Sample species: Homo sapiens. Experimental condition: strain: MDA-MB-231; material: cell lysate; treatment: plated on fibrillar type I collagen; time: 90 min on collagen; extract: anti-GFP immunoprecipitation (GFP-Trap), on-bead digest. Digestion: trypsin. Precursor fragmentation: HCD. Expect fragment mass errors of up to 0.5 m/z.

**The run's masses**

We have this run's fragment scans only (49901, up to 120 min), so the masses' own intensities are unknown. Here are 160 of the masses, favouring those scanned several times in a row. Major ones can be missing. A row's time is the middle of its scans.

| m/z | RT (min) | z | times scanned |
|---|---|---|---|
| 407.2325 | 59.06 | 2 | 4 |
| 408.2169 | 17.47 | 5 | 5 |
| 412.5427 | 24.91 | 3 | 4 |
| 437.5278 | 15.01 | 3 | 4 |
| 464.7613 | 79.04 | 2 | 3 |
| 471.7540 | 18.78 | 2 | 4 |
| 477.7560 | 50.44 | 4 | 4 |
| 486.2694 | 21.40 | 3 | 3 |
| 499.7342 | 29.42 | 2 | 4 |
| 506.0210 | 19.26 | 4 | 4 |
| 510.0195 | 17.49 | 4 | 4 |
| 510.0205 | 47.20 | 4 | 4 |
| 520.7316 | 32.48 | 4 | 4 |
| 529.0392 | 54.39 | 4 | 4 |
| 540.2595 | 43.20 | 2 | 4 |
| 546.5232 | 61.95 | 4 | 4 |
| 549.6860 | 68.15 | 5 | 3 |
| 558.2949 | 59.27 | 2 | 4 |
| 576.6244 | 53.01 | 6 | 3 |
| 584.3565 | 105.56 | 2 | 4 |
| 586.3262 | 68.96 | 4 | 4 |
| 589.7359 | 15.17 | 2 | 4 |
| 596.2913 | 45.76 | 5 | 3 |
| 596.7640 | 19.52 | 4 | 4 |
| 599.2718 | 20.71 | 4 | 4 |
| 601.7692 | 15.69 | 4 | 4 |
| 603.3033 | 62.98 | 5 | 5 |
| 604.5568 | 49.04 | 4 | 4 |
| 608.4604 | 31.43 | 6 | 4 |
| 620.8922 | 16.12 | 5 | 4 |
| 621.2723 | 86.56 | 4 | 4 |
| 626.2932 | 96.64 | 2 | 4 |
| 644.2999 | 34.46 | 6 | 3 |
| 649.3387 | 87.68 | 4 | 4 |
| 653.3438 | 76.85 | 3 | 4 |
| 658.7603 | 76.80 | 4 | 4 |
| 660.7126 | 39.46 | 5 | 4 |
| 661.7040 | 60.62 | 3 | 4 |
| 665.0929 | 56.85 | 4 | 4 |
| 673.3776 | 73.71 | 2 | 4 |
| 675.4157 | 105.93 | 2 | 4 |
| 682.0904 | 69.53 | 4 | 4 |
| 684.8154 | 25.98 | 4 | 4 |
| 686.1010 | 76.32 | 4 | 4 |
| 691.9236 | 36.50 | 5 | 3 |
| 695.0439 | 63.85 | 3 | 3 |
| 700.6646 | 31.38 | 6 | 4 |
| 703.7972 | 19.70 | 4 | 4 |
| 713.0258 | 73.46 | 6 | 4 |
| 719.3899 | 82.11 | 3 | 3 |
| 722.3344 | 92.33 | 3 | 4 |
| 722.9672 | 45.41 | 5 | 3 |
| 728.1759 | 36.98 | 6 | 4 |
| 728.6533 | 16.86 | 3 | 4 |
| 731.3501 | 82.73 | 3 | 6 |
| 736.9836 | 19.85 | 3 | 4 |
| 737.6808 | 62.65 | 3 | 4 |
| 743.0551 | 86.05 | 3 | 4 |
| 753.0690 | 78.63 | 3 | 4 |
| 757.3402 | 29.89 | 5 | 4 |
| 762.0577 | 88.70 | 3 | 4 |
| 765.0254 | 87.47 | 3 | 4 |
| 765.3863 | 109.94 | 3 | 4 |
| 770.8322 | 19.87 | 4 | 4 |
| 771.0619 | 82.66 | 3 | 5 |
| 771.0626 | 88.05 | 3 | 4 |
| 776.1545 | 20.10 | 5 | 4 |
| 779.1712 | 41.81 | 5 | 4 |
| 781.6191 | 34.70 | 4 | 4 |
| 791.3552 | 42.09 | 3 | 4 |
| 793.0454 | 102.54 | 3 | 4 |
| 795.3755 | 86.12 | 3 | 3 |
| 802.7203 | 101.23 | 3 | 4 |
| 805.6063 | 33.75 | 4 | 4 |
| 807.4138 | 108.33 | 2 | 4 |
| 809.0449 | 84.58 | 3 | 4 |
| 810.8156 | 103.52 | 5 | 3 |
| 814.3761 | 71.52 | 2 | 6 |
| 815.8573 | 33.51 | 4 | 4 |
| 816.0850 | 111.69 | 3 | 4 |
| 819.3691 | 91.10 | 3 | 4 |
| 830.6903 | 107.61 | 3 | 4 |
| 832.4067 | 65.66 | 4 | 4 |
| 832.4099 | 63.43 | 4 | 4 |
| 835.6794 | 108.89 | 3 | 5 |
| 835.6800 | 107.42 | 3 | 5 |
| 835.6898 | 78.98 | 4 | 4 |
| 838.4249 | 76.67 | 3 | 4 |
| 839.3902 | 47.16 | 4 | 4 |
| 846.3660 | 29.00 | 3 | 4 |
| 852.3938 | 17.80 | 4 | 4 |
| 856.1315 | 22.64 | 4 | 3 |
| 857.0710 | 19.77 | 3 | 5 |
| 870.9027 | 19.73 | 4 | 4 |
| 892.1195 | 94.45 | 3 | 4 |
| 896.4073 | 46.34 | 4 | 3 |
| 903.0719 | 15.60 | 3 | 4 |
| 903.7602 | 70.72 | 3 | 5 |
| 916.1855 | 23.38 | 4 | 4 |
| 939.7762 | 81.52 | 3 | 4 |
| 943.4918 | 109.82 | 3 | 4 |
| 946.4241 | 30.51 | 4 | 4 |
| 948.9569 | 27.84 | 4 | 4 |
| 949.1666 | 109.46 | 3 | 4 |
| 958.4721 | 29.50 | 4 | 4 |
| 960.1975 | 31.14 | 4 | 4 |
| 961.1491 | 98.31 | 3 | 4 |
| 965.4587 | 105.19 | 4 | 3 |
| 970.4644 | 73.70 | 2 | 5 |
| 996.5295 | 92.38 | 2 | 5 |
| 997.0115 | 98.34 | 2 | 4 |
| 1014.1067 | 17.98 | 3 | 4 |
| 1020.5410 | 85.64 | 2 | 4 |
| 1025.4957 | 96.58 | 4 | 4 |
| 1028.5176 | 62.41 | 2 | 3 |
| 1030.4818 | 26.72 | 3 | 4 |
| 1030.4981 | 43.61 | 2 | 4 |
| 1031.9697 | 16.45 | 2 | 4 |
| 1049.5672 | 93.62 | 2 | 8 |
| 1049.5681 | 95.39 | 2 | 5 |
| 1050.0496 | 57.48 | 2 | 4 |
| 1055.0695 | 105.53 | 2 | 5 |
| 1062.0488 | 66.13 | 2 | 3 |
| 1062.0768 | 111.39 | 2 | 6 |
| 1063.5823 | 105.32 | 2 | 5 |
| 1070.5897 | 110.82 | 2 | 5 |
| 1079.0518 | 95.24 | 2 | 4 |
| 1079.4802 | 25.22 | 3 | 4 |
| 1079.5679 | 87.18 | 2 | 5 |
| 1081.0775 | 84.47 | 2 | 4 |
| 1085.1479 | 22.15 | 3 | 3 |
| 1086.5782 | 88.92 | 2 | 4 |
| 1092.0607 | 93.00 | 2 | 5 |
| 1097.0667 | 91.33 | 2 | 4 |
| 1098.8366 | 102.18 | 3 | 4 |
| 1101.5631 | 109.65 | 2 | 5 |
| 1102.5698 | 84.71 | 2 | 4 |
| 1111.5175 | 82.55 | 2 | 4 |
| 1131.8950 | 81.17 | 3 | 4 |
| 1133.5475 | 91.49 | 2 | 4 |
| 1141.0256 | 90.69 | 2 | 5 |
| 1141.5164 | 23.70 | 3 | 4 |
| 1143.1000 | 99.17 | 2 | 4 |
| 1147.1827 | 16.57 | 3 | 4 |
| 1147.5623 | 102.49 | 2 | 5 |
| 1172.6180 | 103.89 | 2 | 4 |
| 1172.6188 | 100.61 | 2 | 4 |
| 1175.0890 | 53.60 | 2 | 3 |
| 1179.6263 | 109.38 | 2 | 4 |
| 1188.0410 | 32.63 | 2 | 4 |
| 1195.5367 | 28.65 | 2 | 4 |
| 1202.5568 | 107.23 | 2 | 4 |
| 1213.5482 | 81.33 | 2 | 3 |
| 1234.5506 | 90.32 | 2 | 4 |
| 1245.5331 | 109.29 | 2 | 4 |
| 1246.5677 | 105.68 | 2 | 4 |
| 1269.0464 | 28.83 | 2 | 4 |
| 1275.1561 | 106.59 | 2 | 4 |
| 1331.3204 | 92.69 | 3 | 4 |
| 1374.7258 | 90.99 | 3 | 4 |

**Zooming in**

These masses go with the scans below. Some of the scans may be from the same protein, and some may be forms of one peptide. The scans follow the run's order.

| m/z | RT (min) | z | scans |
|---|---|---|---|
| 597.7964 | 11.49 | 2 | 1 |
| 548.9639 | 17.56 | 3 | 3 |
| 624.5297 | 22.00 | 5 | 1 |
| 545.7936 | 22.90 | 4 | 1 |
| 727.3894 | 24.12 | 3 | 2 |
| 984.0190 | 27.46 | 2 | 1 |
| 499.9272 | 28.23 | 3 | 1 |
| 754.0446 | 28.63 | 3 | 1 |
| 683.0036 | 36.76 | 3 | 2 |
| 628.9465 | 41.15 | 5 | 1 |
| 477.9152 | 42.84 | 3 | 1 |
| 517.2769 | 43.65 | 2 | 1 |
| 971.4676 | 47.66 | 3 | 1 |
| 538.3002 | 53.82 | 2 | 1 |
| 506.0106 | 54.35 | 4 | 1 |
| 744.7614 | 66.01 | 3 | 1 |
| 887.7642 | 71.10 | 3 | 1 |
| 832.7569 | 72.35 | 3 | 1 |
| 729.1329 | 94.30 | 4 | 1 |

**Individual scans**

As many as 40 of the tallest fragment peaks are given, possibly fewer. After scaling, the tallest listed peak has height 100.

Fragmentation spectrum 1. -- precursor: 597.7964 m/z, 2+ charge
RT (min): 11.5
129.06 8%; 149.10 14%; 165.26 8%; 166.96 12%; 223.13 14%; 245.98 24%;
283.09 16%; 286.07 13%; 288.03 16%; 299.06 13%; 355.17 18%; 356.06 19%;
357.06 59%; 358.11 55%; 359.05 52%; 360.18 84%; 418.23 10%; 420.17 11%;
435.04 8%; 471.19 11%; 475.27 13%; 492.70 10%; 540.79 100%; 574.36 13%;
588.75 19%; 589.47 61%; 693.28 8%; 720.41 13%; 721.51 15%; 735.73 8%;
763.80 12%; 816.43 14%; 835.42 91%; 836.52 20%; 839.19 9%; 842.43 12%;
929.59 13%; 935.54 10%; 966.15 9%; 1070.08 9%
Top candidate: ETKTFGGGGGGAR
Estimated probability: 0.95
Source protein: Tudor domain-containing protein 3 (TDRD3, Q9H7E2)
Peak labels:
245.98 → y2
360.18 → y4
475.27 → b11^2
588.75 → p-H2O^2
693.28 → a7
721.51 → b7
835.42 → b9

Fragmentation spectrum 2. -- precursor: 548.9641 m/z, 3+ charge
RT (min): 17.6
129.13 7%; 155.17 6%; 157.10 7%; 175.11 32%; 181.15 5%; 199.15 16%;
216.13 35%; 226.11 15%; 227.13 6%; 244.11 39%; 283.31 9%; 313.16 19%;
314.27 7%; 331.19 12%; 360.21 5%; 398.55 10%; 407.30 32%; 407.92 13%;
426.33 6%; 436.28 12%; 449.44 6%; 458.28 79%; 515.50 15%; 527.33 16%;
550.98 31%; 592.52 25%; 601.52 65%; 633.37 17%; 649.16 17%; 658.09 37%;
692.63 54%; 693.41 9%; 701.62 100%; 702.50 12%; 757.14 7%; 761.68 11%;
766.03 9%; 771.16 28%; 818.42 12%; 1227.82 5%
Top candidate: NESLTATDGLRGVRR
Estimated probability: 0.99
Source protein: SH3 and PX domain-containing protein 2A (SH3PXD2A, Q5TCZ1)
Peak labels:
157.10 → y1-H2O
175.11 → y1
216.13 → a2
226.11 → b2-H2O
244.11 → b2
313.16 → b3-H2O or y2-H2O
331.19 → y2 or b3
407.30 → y7^2
426.33 → b4-H2O
436.28 → b9-H2O^2
515.50 → y9^2
527.33 → b5-H2O
550.98 → y10^2
592.52 → y11-H2O^2
601.52 → y11^2
658.09 → y12^2 or b13^2
692.63 → y13-H2O^2
701.62 → y13^2
757.14 → y14-H2O^2
766.03 → y14^2

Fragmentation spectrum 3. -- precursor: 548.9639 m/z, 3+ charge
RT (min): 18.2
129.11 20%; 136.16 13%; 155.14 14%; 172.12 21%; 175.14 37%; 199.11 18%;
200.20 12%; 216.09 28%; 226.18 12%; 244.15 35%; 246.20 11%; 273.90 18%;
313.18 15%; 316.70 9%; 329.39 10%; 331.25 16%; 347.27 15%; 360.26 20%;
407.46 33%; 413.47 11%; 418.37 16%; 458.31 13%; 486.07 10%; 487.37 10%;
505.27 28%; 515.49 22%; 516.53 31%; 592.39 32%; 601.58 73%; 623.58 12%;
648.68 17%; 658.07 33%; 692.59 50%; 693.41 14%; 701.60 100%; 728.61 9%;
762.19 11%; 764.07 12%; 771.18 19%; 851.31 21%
Same precursor as scan 2. Shared peaks include scan 2's b2, y1, y7^2, y9^2, y11^2 and y13^2.
Top candidate: NESLTATDGLRGVRR
Estimated probability: 0.99
Source protein: SH3 and PX domain-containing protein 2A (SH3PXD2A, Q5TCZ1)
Peak labels:
175.14 → y1
216.09 → a2
226.18 → b2-H2O
244.15 → b2
313.18 → b3-H2O or y2-H2O
331.25 → y2 or b3
407.46 → y7^2
487.37 → y4
515.49 → y9^2
601.58 → y11^2
658.07 → y12^2 or b13^2
692.59 → y13-H2O^2
701.60 → y13^2

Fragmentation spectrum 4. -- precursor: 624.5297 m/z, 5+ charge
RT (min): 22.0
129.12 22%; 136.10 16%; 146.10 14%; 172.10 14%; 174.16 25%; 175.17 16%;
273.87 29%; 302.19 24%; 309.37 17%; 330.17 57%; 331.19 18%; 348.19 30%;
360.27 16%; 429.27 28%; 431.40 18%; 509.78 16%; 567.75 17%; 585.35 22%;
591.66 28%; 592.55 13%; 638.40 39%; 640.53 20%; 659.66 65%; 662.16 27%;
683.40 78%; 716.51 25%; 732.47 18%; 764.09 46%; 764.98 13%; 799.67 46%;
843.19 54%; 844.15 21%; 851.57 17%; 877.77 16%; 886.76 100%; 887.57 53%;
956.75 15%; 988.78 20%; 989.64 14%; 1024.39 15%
Top candidate: unassigned

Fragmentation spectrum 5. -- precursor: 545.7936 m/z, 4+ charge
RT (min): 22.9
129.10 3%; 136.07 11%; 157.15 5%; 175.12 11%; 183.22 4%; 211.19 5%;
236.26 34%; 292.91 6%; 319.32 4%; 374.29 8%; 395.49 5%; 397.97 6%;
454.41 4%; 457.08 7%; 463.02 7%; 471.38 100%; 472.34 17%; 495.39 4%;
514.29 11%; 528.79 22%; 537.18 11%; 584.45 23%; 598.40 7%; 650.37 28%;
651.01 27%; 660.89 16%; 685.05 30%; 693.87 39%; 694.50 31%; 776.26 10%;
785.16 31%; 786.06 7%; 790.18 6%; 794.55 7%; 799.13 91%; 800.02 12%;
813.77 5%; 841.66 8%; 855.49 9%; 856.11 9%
Top candidate: GRLAERAASQGSDSPLLPAQR
Estimated probability: 0.99
Source protein: SH3 and PX domain-containing protein 2A (SH3PXD2A, Q5TCZ1)
Peak labels:
157.15 → y1-H2O
175.12 → y1
236.26 → y4^2
292.91 → y5^2
374.29 → y3
397.97 → y7^2
454.41 → y4-NH3
471.38 → y4
472.34 → y4 M+1
584.45 → y5
650.37 → b13^2
685.05 → b14-H2O^2
693.87 → b14^2
790.18 → b16-H2O^2
794.55 → y7
799.13 → b16^2
855.49 → b17^2

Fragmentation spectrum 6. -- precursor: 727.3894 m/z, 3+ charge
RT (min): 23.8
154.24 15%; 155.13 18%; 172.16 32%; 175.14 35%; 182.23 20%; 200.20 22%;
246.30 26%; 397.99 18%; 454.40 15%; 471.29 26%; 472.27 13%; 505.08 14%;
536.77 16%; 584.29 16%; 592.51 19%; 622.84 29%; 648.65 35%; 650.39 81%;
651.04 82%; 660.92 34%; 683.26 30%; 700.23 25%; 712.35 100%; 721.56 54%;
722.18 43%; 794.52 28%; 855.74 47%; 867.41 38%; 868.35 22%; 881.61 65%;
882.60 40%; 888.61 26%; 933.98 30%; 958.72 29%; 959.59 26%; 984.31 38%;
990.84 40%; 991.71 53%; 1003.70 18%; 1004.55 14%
Same neutral mass as scan 5, at another charge. The peaks in common include scan 5's b13^2, b17^2, y1, y4, y5, y7 and y7^2.
Top candidate: GRLAERAASQGSDSPLLPAQR
Estimated probability: 0.90
Source protein: SH3 and PX domain-containing protein 2A (SH3PXD2A, Q5TCZ1)
Peak labels:
175.14 → y1
397.99 → y7^2
471.29 → y4
584.29 → y5
650.39 → b13^2
683.26 → b6
721.56 → p-H2O^3
794.52 → y7
855.74 → b17^2
881.61 → y8
882.60 → y8 M+1
984.31 → y19^2
1003.70 → b20^2

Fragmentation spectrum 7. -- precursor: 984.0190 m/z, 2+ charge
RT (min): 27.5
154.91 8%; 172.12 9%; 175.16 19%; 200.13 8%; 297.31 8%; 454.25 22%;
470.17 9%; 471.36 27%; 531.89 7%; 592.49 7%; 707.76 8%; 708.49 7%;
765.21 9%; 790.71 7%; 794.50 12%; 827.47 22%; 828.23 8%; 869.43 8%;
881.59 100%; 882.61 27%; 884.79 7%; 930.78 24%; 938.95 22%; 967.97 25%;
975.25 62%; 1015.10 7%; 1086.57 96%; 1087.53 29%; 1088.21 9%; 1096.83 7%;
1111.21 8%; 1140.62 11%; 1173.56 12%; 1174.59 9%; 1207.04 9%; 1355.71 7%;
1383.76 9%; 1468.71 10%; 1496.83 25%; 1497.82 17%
Relative to scan 5, this peptide measures about 213.12 Da lighter. Recurring here: scan 5's y1, y4 and y7.
Top candidate: LAERAASQGSDSPLLPAQR
Estimated probability: 0.99
Source protein: SH3 and PX domain-containing protein 2A (SH3PXD2A, Q5TCZ1)
Peak labels:
175.16 → y1
454.25 → y4-NH3
470.17 → b4
471.36 → y4
794.50 → y7
827.47 → b8
881.59 → y8
882.61 → y8 M+1
975.25 → p-H2O^2
1086.57 → b11
1087.53 → b11 M+1
1140.62 → y11
1173.56 → b12
1174.59 → b12 M+1
1383.76 → b14
1496.83 → b15
1497.82 → y15

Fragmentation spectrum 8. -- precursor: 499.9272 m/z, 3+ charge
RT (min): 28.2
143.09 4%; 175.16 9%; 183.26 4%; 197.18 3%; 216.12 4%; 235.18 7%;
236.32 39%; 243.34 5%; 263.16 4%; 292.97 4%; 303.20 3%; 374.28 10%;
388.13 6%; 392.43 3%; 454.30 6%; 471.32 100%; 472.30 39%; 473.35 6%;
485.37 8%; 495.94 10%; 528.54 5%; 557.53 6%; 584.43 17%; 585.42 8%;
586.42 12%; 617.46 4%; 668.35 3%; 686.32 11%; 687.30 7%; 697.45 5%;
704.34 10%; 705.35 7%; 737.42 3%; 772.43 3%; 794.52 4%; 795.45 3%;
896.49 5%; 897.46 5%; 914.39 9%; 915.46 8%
Against scan 7, this peptide measures about 469.26 Da lighter. The peaks in common include scan 7's y1, y4 and y7. Moved by the same mass: scan 7's b12 to 704.34 (b8 here), b14 to 914.39 (b10 here).
Top candidate: AASQGSDSPLLPAQR
Estimated probability: 0.99
Source protein: SH3 and PX domain-containing protein 2A (SH3PXD2A, Q5TCZ1)
Peak labels:
143.09 → b2
175.16 → y1
236.32 → y4^2
303.20 → y2
374.28 → y3
454.30 → y4-NH3
471.32 → y4
472.30 → y4 M+1
584.43 → y5
585.42 → y5 M+1
686.32 → b8-H2O
697.45 → y6
704.34 → b8
794.52 → y7
896.49 → b10-H2O
897.46 → b10-NH3
914.39 → b10

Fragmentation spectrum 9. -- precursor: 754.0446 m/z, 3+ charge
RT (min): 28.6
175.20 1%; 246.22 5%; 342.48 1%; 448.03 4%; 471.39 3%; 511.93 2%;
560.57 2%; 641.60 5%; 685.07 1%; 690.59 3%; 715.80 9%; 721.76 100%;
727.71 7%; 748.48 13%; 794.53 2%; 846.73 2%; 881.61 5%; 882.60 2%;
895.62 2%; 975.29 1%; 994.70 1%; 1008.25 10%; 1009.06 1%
Against scan 6, this peptide measures about 79.97 Da heavier. Shared peaks include that scan's y1, y4 and y8. Shifted by that mass, divided by the ion's charge: scan 6's b13^2 to 690.59.
Top candidate: GRLAERAAS(ph)QGSDSPLLPAQR
Estimated probability: 0.70
Runners-up: GRLAERAASQGS(ph)DSPLLPAQR (0.05); something unlisted (0.25)
Source protein: SH3 and PX domain-containing protein 2A (SH3PXD2A, Q5TCZ1), if the peptide is right
Peak labels, assuming the first:
175.20 → y1
448.03 → b9-H3PO4^2
471.39 → y4
641.60 → b13-H3PO4^2
690.59 → b13^2
721.76 → p-H3PO4^3
748.48 → p-H2O^3
846.73 → b17-H3PO4^2
881.61 → y8
882.60 → y8 M+1

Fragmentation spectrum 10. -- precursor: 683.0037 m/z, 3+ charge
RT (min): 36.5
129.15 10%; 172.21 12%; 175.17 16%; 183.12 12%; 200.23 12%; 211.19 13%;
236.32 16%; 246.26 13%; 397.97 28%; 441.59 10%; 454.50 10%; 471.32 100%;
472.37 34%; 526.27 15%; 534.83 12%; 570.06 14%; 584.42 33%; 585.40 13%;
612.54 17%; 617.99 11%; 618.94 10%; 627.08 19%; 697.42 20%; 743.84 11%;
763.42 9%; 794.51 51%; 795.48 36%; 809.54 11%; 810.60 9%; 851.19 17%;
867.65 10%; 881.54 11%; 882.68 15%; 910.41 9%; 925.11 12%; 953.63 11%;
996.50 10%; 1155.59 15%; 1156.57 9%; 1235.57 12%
Against scan 7, this peptide measures about 79.97 Da heavier. Recurring here: scan 7's y1, y4, y7 and y8.
Top candidate: LAERAAS(ph)QGSDSPLLPAQR
Estimated probability: 0.55
Runners-up: LAERAASQGS(ph)DSPLLPAQR (0.40)
Source protein: SH3 and PX domain-containing protein 2A (SH3PXD2A, Q5TCZ1)
Peak labels, assuming the first:
175.17 → y1
397.97 → y7^2
441.59 → y8^2
454.50 → b8^2
471.32 → y4
472.37 → y4 M+1
526.27 → b10^2
534.83 → b11-H3PO4^2
584.42 → y5
585.40 → y5 M+1
612.54 → b6
627.08 → b13-H3PO4^2 or b12^2
697.42 → y6
794.51 → y7
809.54 → b8-H3PO4
867.65 → y16^2
881.54 → y8
996.50 → y9
1155.59 → b12-H3PO4
1156.57 → b12-H3PO4 M+1
1235.57 → b12-H2O

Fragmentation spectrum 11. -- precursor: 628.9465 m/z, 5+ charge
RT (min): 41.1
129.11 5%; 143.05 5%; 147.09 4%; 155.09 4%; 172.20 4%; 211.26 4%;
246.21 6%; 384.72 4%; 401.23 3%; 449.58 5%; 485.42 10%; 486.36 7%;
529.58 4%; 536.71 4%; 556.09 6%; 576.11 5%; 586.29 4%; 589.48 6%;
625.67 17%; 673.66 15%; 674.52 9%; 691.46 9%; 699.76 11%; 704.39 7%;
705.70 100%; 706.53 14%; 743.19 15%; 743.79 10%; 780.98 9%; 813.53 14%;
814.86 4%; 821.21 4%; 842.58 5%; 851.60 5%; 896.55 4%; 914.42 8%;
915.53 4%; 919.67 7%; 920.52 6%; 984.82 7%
Top candidate: AASQGSDSPLLPAQ(deam)RNSIPVSPVRPKPIEK
Estimated probability: 0.35
Runners-up: AASQGSDSPLLPAQRN(deam)SIPVSPVRPKPIEK (0.35); something unlisted (0.30)
Source protein: SH3 and PX domain-containing protein 2A (SH3PXD2A, Q5TCZ1), if the peptide is right
Peak labels, assuming the first:
129.11 → y1-H2O
143.05 → b2
147.09 → y1
485.42 → b6-NH3
576.11 → y10^2
704.39 → b8
705.70 → y19^3
743.19 → y20^3
780.98 → y21^3
813.53 → y22^3
896.55 → b10-H2O
914.42 → b10
915.53 → b10 M+1

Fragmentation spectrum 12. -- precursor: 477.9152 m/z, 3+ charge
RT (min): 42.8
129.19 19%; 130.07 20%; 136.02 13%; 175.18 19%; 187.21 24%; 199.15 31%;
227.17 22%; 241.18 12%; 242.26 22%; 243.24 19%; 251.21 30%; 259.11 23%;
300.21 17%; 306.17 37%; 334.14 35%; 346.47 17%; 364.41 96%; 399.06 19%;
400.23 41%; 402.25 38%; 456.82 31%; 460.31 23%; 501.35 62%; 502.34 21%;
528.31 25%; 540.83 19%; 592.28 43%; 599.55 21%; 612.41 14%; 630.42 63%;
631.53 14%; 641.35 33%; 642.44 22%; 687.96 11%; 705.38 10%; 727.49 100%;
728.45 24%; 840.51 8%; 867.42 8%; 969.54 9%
Top candidate: M(ox)WEELPEVVRK
Estimated probability: 0.98
Source protein: D-beta-hydroxybutyrate dehydrogenase, mitochondrial (BDH1, Q02338)
Peak labels:
129.19 → y1-H2O
130.07 → y1-NH3
251.21 → y4^2
306.17 → a2
334.14 → b2
364.41 → y6^2
402.25 → y3
501.35 → y4
502.34 → y4 M+1
540.83 → y9-H2O^2
592.28 → b4
612.41 → y5-H2O
630.42 → y5
631.53 → y5 M+1
705.38 → b5
727.49 → y6
728.45 → y6 M+1
840.51 → y7
969.54 → y8

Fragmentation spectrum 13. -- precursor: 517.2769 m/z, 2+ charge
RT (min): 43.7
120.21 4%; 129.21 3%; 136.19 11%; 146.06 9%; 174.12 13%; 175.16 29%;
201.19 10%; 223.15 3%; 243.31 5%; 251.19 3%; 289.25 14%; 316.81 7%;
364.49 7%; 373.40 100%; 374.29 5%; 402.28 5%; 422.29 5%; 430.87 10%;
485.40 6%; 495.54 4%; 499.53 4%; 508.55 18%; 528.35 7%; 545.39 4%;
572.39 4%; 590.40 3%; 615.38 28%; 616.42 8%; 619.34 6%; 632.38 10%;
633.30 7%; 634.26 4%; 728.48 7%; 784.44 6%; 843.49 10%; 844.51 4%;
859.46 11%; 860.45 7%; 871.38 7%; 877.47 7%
Top candidate: (ac)-MDISKKNR
Estimated probability: 0.99
Source protein: Isoform 3 of Myomesin-3 (MYOM3, Q5VTT5-3)
Peak labels:
146.06 → a1
174.12 → b1
175.16 → y1
289.25 → y2 or b2
316.81 → y5^2
373.40 → y6^2 or b6^2
402.28 → b3
430.87 → y7^2
508.55 → p-H2O^2
528.35 → y4-NH3
545.39 → y4
615.38 → y5-NH3
616.42 → y5-NH3 M+1
632.38 → y5
843.49 → y7-NH3
844.51 → y7-NH3 M+1
859.46 → b7

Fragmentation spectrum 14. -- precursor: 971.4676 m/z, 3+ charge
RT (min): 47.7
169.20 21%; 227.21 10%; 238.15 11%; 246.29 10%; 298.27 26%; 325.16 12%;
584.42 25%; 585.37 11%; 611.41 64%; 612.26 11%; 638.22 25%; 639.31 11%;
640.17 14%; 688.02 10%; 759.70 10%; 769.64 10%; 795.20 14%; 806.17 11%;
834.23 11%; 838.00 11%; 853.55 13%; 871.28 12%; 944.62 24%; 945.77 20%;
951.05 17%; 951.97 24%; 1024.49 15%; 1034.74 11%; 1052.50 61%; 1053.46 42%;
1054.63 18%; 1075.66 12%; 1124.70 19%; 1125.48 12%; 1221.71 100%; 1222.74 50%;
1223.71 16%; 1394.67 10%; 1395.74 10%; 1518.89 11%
Top candidate: SHVEDGDIAGAPASSPEAPPAEQDPVQLK
Estimated probability: 0.90
Source protein: Ribosome-binding protein 1 (RRBP1, Q9P2E9)
Peak labels:
227.21 → b4^2
584.42 → y5
585.37 → y5 M+1
853.55 → b8
1024.49 → a11
1034.74 → b22-H2O^2
1052.50 → b11
1053.46 → b11 M+1
1124.70 → y10
1221.71 → y11
1222.74 → y11 M+1
1394.67 → b15
1395.74 → b15 M+1
1518.89 → y14

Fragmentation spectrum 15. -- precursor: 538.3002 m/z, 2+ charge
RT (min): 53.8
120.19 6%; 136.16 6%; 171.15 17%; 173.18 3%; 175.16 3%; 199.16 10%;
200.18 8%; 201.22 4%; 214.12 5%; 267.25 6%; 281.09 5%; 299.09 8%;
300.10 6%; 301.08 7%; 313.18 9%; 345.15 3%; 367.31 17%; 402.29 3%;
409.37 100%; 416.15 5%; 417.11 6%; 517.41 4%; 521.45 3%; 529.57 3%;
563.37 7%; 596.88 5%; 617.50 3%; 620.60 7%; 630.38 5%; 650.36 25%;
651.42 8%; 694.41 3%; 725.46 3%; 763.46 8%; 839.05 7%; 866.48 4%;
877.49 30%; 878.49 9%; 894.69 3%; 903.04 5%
Top candidate: VVNISSMLGR
Estimated probability: 0.90
Source protein: D-beta-hydroxybutyrate dehydrogenase, mitochondrial (BDH1, Q02338)
Peak labels:
171.15 → a2
175.16 → y1
199.16 → b2
214.12 → y2-H2O
313.18 → b3
345.15 → y3
409.37 → b4-NH3
563.37 → y5
650.36 → y6
651.42 → y6 M+1
763.46 → y7
877.49 → y8
878.49 → y8 M+1

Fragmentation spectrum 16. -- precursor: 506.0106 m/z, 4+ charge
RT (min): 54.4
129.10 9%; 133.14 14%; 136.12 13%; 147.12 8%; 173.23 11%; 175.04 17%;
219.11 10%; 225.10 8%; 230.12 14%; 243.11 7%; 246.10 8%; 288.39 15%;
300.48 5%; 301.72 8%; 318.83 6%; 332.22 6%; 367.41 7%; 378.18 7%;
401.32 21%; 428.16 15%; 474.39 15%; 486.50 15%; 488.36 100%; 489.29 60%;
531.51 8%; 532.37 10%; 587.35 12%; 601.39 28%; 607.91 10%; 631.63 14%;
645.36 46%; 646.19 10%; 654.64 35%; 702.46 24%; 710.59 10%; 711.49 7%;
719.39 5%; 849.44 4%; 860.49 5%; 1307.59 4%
Top candidate: SHDHFHVDSSTGLISLLR
Estimated probability: 0.99
Source protein: Protocadherin Fat 1 (FAT1, Q14517)
Peak labels:
175.04 → y1
225.10 → b2
230.12 → b4-H2O^2
288.39 → y2
401.32 → y3
474.39 → b13^3
488.36 → y4
531.51 → b9^2
601.39 → y5
645.36 → y17^3 or b12-H2O^2
654.64 → b12^2
860.49 → b7
1307.59 → b12

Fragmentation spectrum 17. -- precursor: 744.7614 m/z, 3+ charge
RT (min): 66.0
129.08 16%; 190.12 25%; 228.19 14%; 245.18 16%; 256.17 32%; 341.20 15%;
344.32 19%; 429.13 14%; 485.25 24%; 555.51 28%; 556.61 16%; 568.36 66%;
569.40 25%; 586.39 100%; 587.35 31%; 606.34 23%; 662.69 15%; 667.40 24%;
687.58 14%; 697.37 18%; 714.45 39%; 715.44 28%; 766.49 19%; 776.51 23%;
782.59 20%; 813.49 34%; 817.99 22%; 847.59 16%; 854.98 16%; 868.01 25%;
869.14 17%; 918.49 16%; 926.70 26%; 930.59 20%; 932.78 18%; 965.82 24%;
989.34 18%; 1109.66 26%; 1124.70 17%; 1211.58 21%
Top candidate: AAILETAPKEVPM(ox)VVVPPVGAK
Estimated probability: 0.90
Source protein: Ribosome-binding protein 1 (RRBP1, Q9P2E9)
Peak labels:
129.08 → y1-H2O
228.19 → a3
256.17 → b3
555.51 → y11^2
568.36 → y6
569.40 → y6 M+1
667.40 → y7
697.37 → y20^3
766.49 → y8
847.59 → y9-H2O
868.01 → y17^2
932.78 → y18^2
989.34 → y19^2
1109.66 → y11

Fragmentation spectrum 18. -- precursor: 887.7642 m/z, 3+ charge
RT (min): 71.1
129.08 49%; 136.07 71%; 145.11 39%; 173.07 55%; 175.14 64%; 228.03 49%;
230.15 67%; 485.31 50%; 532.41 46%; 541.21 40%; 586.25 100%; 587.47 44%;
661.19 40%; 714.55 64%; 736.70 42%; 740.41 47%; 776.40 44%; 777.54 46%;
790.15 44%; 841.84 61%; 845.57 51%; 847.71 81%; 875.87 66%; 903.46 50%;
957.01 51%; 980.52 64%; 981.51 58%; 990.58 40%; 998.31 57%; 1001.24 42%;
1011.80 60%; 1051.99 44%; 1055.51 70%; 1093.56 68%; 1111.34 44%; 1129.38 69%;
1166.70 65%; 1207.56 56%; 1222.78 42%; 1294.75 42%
Top candidate: (ac)-ATGGYRTSSGLGGSTTDFLEEWKAK
Estimated probability: 0.90
Source protein: PRKC apoptosis WT1 regulator protein (PAWR, Q96IZ0)
Peak labels:
129.08 → y1-H2O
136.07 → Imm-Y
532.41 → y4
661.19 → y5
841.84 → y15^2
903.46 → y7
957.01 → y18^2
980.52 → b10
1001.24 → b20^2
1093.56 → b11
1207.56 → b13
1222.78 → b23^2
1294.75 → b14

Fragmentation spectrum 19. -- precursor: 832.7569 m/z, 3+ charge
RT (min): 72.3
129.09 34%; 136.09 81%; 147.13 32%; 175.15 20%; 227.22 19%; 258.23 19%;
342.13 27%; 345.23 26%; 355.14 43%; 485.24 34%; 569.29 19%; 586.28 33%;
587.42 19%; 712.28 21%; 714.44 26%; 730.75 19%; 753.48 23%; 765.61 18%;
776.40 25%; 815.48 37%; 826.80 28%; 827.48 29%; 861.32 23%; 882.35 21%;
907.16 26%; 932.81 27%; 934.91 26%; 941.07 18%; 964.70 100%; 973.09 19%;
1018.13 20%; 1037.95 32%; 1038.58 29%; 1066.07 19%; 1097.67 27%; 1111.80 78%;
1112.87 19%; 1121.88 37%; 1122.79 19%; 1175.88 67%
Top candidate: RPAVYIDEEALARAQEDFFQK
Estimated probability: 0.99
Source protein: Laforin (EPM2A, O95278)
Peak labels:
129.09 → a1 or y1-H2O
136.09 → Imm-Y
147.13 → y1
258.23 → y2-NH3
569.29 → y4
712.28 → y12^2
815.48 → b7
826.80 → p-H2O^3
907.16 → b16^2
964.70 → b17^2
1037.95 → b18^2
1111.80 → b19^2
1121.88 → y19^2
1175.88 → b20^2

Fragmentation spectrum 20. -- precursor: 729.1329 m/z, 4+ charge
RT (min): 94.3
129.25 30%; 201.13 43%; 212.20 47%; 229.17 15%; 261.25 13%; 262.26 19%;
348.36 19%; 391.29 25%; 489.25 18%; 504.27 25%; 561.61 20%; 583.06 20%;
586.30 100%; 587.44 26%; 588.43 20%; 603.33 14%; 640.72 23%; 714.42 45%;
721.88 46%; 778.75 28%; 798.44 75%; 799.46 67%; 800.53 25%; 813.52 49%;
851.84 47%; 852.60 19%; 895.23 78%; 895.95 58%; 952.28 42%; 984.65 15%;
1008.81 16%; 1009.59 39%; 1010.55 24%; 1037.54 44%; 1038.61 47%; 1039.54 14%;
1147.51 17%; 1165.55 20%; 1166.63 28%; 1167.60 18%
Top candidate: unassigned

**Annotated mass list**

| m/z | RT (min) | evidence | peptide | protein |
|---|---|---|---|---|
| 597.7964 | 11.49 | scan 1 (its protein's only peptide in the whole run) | ETKTFGGGGGGAR | TDRD3 (rests on one peptide) |
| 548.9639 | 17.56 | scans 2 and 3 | NESLTATDGLRGVRR | SH3PXD2A |
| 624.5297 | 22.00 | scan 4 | not assigned | - |
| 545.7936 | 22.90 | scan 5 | GRLAERAASQGSDSPLLPAQR | SH3PXD2A |
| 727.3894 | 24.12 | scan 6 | GRLAERAASQGSDSPLLPAQR | SH3PXD2A |
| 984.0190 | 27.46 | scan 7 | LAERAASQGSDSPLLPAQR | SH3PXD2A |
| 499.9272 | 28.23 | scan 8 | AASQGSDSPLLPAQR | SH3PXD2A |
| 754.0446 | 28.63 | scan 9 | GRLAERAAS(ph)QGSDSPLLPAQR (uncertain) | SH3PXD2A, if the peptide is right |
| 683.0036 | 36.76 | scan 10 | LAERAAS(ph)QGSDSPLLPAQR (site uncertain) | SH3PXD2A |
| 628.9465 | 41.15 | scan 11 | AASQGSDSPLLPAQ(deam)RNSIPVSPVRPKPIEK (only a guess) | SH3PXD2A, if the peptide is right |
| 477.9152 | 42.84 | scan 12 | M(ox)WEELPEVVRK | BDH1 |
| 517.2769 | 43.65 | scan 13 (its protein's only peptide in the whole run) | (ac)-MDISKKNR | MYOM3 (rests on one peptide) |
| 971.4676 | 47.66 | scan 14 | SHVEDGDIAGAPASSPEAPPAEQDPVQLK | RRBP1 |
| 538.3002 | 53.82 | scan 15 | VVNISSMLGR | BDH1 |
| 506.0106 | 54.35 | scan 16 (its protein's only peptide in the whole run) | SHDHFHVDSSTGLISLLR | FAT1 (rests on one peptide) |
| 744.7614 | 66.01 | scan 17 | AAILETAPKEVPM(ox)VVVPPVGAK | RRBP1 |
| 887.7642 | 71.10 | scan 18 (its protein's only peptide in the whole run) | (ac)-ATGGYRTSSGLGGSTTDFLEEWKAK | PAWR (rests on one peptide) |
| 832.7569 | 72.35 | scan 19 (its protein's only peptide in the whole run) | RPAVYIDEEALARAQEDFFQK | EPM2A (rests on one peptide) |
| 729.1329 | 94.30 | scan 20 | not assigned | - |

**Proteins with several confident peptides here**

- Scans 2, 3, 5, 6, 7, 8 and 10: 4 peptides of SH3 and PX domain-containing protein 2A (SH3PXD2A, Q5TCZ1). These scans cover residues 1000-1014 and 1030-1050 of its 1133 residues. Scans 9 and 11 may belong here too.
- Scans 12 and 15: 2 peptides of D-beta-hydroxybutyrate dehydrogenase, mitochondrial (BDH1, Q02338). These scans cover residues 190-199 and 260-270 of its 343 residues.
- Scans 14 and 17: 2 peptides of Ribosome-binding protein 1 (RRBP1, Q9P2E9). These scans cover residues 167-188 and 1263-1291 of its 1410 residues.